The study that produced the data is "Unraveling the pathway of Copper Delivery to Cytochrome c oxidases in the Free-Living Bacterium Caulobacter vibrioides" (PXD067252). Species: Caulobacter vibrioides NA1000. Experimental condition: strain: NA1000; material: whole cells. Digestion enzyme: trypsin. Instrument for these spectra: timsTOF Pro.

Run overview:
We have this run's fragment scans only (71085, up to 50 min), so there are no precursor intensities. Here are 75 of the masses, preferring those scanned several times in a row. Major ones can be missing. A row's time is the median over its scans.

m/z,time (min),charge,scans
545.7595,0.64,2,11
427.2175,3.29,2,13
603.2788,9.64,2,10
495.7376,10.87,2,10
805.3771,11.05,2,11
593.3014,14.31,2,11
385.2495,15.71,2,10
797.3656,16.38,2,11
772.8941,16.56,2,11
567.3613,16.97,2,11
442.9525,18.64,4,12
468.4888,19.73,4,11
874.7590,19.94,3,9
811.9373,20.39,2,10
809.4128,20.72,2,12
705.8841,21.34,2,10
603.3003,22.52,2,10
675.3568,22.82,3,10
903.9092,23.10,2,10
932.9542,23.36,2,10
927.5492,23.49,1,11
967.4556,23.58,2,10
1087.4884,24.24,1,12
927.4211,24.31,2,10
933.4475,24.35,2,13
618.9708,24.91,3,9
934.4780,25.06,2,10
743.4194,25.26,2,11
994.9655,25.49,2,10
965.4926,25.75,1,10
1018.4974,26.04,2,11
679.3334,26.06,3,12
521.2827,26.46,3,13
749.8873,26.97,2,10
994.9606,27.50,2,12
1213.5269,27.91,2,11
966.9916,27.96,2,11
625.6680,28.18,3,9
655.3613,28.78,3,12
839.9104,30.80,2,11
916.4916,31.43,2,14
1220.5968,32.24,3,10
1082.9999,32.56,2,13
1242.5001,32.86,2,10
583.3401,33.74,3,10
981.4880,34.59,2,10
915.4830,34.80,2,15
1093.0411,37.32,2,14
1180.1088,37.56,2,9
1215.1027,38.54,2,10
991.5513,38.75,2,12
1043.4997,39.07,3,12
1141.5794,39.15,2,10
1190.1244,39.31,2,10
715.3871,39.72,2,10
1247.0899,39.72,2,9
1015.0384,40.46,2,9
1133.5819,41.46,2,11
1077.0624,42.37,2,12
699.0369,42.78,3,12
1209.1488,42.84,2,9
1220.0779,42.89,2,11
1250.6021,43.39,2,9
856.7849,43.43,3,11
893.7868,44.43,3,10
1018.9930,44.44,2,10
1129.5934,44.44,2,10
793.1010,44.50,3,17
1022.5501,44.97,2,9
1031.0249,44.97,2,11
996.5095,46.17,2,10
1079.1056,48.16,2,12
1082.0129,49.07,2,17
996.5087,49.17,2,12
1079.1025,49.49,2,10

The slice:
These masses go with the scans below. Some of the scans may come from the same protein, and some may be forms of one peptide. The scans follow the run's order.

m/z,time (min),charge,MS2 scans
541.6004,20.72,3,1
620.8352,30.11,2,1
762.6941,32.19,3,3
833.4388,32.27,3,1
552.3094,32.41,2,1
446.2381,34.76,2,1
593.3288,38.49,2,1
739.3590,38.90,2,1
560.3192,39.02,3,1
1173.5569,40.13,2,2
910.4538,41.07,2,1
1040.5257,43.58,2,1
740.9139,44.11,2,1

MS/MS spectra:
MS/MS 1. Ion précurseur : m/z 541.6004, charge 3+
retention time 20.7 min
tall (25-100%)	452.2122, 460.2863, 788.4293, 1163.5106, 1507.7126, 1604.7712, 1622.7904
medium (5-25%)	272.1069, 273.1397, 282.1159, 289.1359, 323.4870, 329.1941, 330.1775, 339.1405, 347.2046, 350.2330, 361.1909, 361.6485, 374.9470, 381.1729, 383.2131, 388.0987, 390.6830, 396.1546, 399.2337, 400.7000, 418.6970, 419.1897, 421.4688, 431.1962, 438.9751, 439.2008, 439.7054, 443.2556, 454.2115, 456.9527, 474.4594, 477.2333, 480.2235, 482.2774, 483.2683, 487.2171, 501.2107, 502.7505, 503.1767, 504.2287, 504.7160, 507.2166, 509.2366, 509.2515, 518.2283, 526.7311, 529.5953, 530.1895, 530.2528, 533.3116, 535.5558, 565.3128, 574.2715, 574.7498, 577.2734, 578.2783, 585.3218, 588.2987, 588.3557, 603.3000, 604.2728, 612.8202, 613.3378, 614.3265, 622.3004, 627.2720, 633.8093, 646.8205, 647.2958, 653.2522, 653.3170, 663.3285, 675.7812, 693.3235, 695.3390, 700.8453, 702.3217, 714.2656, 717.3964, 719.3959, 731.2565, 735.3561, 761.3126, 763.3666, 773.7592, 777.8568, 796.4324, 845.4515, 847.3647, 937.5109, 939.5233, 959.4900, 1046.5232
Match: PGLDGHSNGAEQIATR - very strong
Peak assignments: 289.14 (b6^2) | 329.19 (y3-H2O) | 330.18 (y3-NH3) | 339.14 (int(HSN)) | 347.20 (y3) | 443.26 (y4-NH3) | 460.29 (y4) | 509.25 (y15^3) | 518.23 (b11^2) | 577.27 (b6) | 588.36 (y5) | 717.40 (y6) | 761.31 (b8-NH3) | 763.37 (y15^2) | 788.43 (y7) | 845.45 (y8) | 959.49 (y9) | 1046.52 (y10) | 1163.51 (b12) | 1507.71 (y15-H2O) | 1622.79 (parent)

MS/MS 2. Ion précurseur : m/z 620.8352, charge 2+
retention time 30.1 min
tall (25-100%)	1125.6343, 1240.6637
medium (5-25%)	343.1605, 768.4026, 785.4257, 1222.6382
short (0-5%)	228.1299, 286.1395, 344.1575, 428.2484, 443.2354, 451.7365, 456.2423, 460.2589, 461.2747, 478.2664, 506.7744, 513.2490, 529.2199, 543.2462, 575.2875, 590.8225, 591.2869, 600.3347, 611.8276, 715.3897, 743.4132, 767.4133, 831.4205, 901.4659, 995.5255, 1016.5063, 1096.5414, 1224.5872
Match: DLGGIPLDRER - very strong
Peak assignments: 286.14 (b3) | 343.16 (b4) | 428.25 (a5) | 443.24 (y3-NH3) | 456.24 (b5) | 460.26 (y3) | 478.27 (y8^2) | 506.77 (y9^2) | 575.29 (y4) | 611.83 (parent-H2O^2) | 767.41 (y6-H2O) | 768.40 (y6-NH3) | 785.43 (y6) | 995.53 (y9-NH3) | 1125.63 (y10) | 1240.66 (parent)

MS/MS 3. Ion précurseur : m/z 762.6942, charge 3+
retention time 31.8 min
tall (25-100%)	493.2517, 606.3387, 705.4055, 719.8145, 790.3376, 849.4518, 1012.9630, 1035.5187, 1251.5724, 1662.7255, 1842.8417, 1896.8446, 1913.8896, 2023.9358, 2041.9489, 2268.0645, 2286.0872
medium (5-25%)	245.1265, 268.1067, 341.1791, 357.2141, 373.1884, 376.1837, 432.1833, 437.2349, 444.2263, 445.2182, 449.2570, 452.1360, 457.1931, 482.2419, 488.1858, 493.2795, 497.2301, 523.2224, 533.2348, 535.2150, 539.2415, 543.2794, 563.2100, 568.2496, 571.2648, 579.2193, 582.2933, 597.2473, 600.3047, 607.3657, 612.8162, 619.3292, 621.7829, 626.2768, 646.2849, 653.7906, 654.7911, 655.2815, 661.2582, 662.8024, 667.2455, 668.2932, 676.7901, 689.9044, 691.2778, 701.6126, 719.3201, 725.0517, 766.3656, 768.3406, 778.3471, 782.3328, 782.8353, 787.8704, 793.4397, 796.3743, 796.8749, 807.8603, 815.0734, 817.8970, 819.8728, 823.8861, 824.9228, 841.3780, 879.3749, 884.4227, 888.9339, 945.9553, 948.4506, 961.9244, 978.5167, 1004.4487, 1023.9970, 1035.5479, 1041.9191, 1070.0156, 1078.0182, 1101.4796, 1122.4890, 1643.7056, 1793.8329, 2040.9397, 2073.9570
Match: MLQAANHQGGN[Deamidated]QGEGSVLGGFGR - weak; MLQAANHQ[Deamidated]GGNQGEGSVLGGFGR - very weak; MLQAANHQGGNQ[Deamidated]GEGSVLGGFGR - very weak
Peak assignments (first sequence): 357.21 (int(GSVL)) | 373.19 (b3) | 444.23 (b4) | 493.25 (y5) | 582.29 (y12^2) | 606.34 (y6) | 626.28 (b12^2) | 646.28 (b13-NH3^2) | 654.79 (b13^2) | 705.41 (y7) | 719.32 (b14^2) | 766.37 (b7) | 782.33 (b16-H2O^2) | 782.84 (b16-NH3^2) | 849.45 (y9) | 948.45 (y20-H2O^2) | 978.52 (y10) | 1012.96 (y21-NH3^2) | 1035.52 (y11) | 1078.02 (y22^2) | 1251.57 (b12) | 1662.73 (b17-H2O) | 1793.83 (b18) | 1842.84 (y19) | 1896.84 (y20-NH3) | 1913.89 (y20) | 2023.94 (y21-H2O) | 2041.95 (y21)

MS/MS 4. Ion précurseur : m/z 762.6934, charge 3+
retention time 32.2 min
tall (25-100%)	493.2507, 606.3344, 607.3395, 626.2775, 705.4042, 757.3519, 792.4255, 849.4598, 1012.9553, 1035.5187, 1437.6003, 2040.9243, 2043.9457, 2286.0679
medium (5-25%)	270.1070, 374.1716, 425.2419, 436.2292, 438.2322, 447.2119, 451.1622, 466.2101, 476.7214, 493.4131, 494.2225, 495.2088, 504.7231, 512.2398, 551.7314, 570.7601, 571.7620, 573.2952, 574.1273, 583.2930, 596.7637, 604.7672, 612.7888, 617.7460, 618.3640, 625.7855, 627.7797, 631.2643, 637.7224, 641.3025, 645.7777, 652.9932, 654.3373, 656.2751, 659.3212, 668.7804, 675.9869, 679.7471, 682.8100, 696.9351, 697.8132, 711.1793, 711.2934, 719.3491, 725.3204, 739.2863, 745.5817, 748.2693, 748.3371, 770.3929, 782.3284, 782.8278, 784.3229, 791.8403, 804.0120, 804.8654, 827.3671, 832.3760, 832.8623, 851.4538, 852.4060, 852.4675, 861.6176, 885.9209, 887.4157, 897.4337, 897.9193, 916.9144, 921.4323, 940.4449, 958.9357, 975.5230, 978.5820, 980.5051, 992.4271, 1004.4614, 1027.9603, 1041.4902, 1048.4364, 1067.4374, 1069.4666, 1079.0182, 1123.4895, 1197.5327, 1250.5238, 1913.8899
Match: MLQ[Deamidated]AANHQGGNQGEGSVLGGFGR - strong
Peak assignments: 374.17 (b3) | 436.23 (y4) | 476.72 (b9^2) | 493.25 (y5) | 573.30 (y12-H2O^2) | 606.33 (y6) | 626.28 (b12^2) | 645.78 (b13-H2O^2) | 659.32 (y14-NH3^2) | 705.40 (y7) | 782.33 (b16-H2O^2) | 782.83 (b16-NH3^2) | 792.43 (y8) | 849.46 (y9) | 885.92 (y18^2) | 916.91 (b19-H2O^2) | 921.43 (y19^2) | 992.43 (b10-NH3) | 1012.96 (y21-NH3^2) | 1027.96 (b21^2) | 1035.52 (y11) | 1123.49 (b11) | 1437.60 (b14) | 2286.07 (parent)

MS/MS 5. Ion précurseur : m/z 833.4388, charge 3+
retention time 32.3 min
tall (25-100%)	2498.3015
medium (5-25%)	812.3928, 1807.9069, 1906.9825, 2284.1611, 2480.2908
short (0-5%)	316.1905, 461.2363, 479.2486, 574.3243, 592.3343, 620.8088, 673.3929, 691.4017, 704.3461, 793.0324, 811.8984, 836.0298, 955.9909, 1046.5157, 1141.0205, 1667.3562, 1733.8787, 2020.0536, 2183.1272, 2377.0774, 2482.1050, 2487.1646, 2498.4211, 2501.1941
Match: TLTYLVGKPGLDGHSNGAEQIATR - strong
Peak assignments: 316.19 (b3) | 461.24 (b4-H2O) | 479.25 (b4) | 574.32 (b5-H2O) | 592.33 (b5) | 620.81 (y12^2) | 673.39 (b6-H2O) | 691.40 (b6) | 811.90 (y16^2) | 955.99 (b19^2) | 1046.52 (y10) | 1733.88 (y17-NH3) | 1807.91 (y18) | 1906.98 (y19) | 2020.05 (y20) | 2183.13 (y21) | 2284.16 (y22) | 2498.30 (parent)

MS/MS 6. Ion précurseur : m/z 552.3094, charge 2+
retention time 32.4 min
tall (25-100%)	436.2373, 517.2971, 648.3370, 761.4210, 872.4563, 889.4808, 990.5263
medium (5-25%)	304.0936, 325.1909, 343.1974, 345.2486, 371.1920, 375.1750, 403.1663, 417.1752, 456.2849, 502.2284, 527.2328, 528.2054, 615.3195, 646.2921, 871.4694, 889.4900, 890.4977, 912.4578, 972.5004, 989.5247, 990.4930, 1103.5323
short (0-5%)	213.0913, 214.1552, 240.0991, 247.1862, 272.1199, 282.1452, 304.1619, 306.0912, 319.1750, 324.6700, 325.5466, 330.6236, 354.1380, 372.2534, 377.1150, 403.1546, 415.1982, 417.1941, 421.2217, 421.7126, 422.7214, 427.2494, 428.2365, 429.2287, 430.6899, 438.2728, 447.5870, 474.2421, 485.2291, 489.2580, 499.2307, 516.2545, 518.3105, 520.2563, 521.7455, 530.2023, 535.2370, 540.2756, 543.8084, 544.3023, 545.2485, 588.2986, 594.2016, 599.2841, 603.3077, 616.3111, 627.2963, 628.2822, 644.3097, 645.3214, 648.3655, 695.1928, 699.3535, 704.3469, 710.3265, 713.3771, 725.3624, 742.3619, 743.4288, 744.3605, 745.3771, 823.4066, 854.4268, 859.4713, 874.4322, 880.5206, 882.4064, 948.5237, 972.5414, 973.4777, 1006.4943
Match: ITQIMGDVVK - very strong
Peak assignments: 304.09 (int(MGD)) | 324.67 (y6^2) | 343.20 (b3) | 345.25 (y3) | 371.19 (int(GDVV)) | 403.17 (int(MGDV)) | 436.24 (y8-H2O^2) | 438.27 (b4-H2O) | 456.28 (b4) | 517.30 (y5) | 648.34 (y6) | 761.42 (y7) | 871.47 (y8-H2O) | 872.46 (y8-NH3) | 889.48 (y8) | 990.53 (y9)

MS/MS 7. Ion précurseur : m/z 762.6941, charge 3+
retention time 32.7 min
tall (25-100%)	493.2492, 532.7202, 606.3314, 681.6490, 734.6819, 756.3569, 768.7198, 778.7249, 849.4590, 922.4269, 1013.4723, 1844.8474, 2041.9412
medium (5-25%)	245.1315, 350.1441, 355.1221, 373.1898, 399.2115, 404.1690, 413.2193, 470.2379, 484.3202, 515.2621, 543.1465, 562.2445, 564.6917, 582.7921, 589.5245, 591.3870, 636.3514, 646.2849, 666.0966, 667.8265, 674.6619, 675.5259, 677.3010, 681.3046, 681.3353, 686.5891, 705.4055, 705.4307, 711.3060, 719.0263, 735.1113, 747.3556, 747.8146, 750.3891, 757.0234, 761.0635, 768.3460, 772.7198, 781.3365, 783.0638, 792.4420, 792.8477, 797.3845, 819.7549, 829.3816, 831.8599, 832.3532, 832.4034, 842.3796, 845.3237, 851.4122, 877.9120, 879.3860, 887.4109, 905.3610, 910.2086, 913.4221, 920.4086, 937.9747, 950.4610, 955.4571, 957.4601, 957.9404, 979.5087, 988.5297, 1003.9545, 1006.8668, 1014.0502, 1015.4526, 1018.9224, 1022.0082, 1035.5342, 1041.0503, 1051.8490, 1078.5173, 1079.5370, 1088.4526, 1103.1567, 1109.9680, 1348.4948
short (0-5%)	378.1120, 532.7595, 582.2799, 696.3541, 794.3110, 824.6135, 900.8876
Match: MLQAANHQGGN[Deamidated]QGEGSVLGGFGR - weak; MLQAANHQ[Deamidated]GGNQGEGSVLGGFGR - very weak; MLQAANHQGGNQ[Deamidated]GEGSVLGGFGR - very weak
Peak assignments (first sequence): 245.13 (b2) | 373.19 (b3) | 493.25 (y5) | 515.26 (b5) | 562.24 (b11^2) | 606.33 (y6) | 646.28 (b13-NH3^2) | 705.41 (y7) | 747.81 (b15^2) | 757.02 (parent-NH3^3) | 792.44 (y8) | 829.38 (y17^2) | 831.86 (b17-H2O^2) | 832.35 (b17-NH3^2) | 849.46 (y9) | 877.91 (y18-NH3^2) | 913.42 (y19-NH3^2) | 957.46 (y20^2) | 1035.53 (y11) | 2041.94 (y21)

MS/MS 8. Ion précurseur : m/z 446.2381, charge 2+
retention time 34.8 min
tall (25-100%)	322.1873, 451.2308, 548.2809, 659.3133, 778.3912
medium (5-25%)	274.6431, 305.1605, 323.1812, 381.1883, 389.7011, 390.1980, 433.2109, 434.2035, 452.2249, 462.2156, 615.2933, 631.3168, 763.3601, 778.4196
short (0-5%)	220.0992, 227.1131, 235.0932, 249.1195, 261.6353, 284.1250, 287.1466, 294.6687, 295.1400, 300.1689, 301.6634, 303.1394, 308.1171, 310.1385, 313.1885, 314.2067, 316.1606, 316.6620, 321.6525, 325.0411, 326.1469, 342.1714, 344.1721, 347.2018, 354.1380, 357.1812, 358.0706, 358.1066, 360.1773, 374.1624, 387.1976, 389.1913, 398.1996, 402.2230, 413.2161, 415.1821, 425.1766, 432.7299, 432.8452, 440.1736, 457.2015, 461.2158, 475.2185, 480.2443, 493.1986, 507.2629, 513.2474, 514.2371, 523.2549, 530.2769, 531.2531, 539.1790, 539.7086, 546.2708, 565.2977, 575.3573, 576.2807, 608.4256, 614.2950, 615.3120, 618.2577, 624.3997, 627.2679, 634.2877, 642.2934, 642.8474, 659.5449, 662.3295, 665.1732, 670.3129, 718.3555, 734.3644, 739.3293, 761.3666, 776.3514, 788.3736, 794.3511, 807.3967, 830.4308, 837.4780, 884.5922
Match: unidentified

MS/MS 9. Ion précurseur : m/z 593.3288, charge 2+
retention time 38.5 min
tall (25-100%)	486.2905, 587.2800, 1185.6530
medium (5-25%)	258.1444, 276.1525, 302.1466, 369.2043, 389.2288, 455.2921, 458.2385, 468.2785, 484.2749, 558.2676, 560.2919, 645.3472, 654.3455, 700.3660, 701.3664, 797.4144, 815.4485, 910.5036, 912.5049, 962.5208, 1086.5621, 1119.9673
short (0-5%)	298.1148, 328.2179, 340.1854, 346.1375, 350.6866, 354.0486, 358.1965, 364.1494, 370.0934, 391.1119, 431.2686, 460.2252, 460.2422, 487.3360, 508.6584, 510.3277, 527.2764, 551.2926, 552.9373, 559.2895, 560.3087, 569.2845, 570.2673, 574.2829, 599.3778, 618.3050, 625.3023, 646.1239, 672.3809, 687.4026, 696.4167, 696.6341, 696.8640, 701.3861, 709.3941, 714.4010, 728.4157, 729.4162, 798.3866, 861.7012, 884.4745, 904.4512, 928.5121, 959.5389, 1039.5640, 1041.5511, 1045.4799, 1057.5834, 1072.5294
Match: unassigned

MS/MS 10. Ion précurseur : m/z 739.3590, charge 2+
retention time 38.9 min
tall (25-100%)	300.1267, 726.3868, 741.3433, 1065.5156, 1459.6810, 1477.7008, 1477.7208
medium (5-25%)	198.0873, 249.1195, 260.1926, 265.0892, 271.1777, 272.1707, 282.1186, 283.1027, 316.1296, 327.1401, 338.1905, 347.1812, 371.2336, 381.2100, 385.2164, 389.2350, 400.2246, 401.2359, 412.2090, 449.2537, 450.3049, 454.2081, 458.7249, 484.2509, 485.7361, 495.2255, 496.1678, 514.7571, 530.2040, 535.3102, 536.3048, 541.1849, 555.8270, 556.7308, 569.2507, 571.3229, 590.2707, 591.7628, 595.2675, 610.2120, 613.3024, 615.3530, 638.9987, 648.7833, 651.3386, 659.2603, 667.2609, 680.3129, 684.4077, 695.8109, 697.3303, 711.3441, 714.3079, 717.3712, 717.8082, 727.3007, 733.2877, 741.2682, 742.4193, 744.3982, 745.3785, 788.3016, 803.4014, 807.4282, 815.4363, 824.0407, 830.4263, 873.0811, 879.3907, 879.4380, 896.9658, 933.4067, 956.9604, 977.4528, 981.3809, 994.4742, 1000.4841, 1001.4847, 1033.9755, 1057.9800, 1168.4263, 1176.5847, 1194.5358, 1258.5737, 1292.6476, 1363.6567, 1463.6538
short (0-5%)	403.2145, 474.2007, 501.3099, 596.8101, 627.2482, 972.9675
Match: NANIADDIDFEIK - very strong
Peak assignments: 260.19 (y2) | 282.12 (b3-H2O) | 283.10 (b3-NH3) | 300.13 (b3) | 371.23 (y3-H2O) | 389.24 (y3) | 484.25 (b5) | 536.30 (y4) | 651.34 (y5) | 714.31 (b7) | 879.44 (y7) | 977.45 (y8-NH3) | 994.47 (y8) | 1065.52 (y9) | 1292.65 (y11) | 1363.66 (y12) | 1477.72 (parent)

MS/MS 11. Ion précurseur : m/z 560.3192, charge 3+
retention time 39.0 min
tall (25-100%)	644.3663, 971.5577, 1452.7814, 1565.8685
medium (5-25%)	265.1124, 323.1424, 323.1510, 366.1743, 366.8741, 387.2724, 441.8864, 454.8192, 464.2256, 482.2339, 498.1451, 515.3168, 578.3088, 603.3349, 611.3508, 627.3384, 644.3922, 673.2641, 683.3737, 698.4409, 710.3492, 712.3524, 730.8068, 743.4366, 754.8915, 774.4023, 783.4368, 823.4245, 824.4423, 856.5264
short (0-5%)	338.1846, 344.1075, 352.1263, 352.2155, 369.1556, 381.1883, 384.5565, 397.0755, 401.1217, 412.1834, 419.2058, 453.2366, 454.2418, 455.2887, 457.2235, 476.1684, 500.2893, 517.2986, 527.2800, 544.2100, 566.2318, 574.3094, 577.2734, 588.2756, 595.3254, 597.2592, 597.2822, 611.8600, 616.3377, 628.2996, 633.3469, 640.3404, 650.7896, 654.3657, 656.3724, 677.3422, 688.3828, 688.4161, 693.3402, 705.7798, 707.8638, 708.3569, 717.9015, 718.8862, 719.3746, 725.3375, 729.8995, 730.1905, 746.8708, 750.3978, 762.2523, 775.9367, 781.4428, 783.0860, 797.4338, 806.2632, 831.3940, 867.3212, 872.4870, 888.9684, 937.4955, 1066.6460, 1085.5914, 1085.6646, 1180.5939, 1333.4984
Match: ILSGSHLDLVQEVIR - very strong
Peak assignments: 338.18 (int(SHL)) | 366.17 (int(HLD)) | 387.27 (y3) | 595.33 (b6) | 611.35 (y10^2) | 627.34 (y5-NH3) | 644.37 (y5) | 683.37 (y12^2) | 717.90 (y13-H2O^2) | 743.44 (y6) | 783.44 (y14^2) | 823.42 (b8) | 856.53 (y7) | 971.56 (y8) | 1066.65 (y9-H2O) | 1452.78 (y13) | 1565.87 (y14)

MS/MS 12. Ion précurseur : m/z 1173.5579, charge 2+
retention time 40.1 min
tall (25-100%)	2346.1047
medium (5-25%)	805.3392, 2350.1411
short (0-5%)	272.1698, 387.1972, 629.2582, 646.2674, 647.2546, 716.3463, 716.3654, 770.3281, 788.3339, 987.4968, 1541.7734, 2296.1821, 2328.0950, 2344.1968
Match: WTETEASPLSAGESAIETVDPR - strong
Peak assignments: 272.17 (y2) | 387.20 (y3) | 629.26 (b5-H2O) | 647.25 (b5) | 716.37 (y6) | 805.34 (b7) | 987.50 (y9) | 1541.77 (y15) | 2346.10 (parent)

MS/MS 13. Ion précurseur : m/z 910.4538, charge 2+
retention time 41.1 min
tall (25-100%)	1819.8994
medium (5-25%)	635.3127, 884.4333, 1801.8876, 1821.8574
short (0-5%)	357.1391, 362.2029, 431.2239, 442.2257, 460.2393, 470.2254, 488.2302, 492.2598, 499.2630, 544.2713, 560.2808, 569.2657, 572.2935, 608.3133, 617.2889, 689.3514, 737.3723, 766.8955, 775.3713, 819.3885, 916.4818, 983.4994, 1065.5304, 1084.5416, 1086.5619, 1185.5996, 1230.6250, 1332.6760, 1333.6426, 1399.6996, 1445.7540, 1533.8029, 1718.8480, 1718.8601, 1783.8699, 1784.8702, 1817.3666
Match: TGESLFTTVFTHHGTGK - very strong
Peak assignments: 357.14 (b4-H2O) | 362.20 (y4) | 460.24 (a5) | 470.23 (b5-H2O) | 488.23 (b5) | 492.26 (y9^2) | 499.26 (y5) | 617.29 (b6-H2O) | 635.31 (b6) | 737.37 (y7) | 766.90 (y14^2) | 819.39 (b8-H2O) | 884.43 (y8) | 983.50 (y9) | 1065.53 (b10-H2O) | 1084.54 (y10) | 1185.60 (y11) | 1332.68 (y12) | 1445.75 (y13) | 1718.85 (y16) | 1819.90 (parent)

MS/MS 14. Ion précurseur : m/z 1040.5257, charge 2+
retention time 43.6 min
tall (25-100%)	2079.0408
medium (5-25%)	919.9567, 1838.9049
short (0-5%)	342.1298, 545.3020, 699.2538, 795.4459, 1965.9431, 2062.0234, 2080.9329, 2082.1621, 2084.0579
Match: unassigned

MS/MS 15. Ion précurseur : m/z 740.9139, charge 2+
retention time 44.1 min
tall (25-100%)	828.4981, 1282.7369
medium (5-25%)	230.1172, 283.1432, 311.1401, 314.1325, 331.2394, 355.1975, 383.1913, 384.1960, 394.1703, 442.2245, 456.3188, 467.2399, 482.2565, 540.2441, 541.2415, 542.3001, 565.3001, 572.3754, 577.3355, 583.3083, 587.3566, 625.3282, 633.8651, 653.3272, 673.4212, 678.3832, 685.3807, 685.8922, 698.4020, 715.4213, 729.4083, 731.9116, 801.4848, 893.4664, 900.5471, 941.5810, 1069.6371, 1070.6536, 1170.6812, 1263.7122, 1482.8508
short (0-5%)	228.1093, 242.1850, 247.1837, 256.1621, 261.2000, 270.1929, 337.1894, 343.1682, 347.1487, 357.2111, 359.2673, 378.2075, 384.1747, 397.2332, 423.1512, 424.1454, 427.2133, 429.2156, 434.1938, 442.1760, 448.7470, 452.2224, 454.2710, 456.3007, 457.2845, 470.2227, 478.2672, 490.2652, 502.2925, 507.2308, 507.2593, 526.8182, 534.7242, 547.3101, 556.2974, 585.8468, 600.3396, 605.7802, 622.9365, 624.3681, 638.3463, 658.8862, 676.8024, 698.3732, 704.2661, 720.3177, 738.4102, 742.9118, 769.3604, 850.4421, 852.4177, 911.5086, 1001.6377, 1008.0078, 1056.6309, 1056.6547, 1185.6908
Match: FYTQILQMPLVK - very strong
Peak assignments: 283.14 (a2) | 311.14 (b2) | 359.27 (y3) | 384.20 (a3) | 394.17 (b3-H2O) | 456.32 (y4) | 526.82 (y9-NH3^2) | 540.24 (b4) | 577.34 (y10-NH3^2) | 585.85 (y10^2) | 587.36 (y5) | 625.33 (a5) | 653.33 (b5) | 715.42 (y6) | 731.91 (parent-H2O^2) | 828.50 (y7) | 941.58 (y8) | 1069.64 (y9) | 1170.68 (y10)

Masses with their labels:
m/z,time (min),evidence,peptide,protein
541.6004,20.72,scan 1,PGLDGHSNGAEQIATR,Methylmalonyl-CoA mutase MeaA-like protein (A0A0H3CCK3)
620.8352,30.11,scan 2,DLGGIPLDRER,1-acyl-sn-glycerol-3-phosphate acyltransferase (A0A0H3C8N9)
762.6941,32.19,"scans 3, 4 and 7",MLQ[Deamidated]AANHQGGNQGEGSVLGGFGR,AIM24 family protein (A0A0H3C5S8)
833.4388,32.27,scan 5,TLTYLVGKPGLDGHSNGAEQIATR,Methylmalonyl-CoA mutase MeaA-like protein (A0A0H3CCK3)
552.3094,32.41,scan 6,ITQIMGDVVK,Methylmalonyl-CoA mutase MeaA-like protein (A0A0H3CCK3)
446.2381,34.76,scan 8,unlabelled,-
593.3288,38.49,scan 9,unlabelled,-
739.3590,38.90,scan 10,NANIADDIDFEIK,AIM24 family protein (A0A0H3C5S8)
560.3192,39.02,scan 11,ILSGSHLDLVQEVIR,Methylmalonyl-CoA mutase MeaA-like protein (A0A0H3CCK3)
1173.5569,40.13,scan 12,WTETEASPLSAGESAIETVDPR,Methylmalonyl-CoA mutase MeaA-like protein (A0A0H3CCK3)
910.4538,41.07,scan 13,TGESLFTTVFTHHGTGK,AIM24 family protein (A0A0H3C5S8)
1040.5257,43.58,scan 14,unlabelled,-
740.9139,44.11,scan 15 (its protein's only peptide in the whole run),FYTQILQMPLVK,Lactoylglutathione lyase (A0A0H3CE72) (rests on one peptide)

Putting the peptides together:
- Scans 1, 5, 6, 11 and 12: 5 peptides of Methylmalonyl-CoA mutase MeaA-like protein (CCNA_03177, A0A0H3CCK3). These scans cover residues 406-427, 528-551, 587-601 and 643-652 of its 662 residues.
- Scans 3, 4, 7, 10 and 13: 3 peptides of AIM24 family protein (CCNA_01172, A0A0H3C5S8). These scans cover residues 16-28, 89-105 and 253-275 of its 280 residues.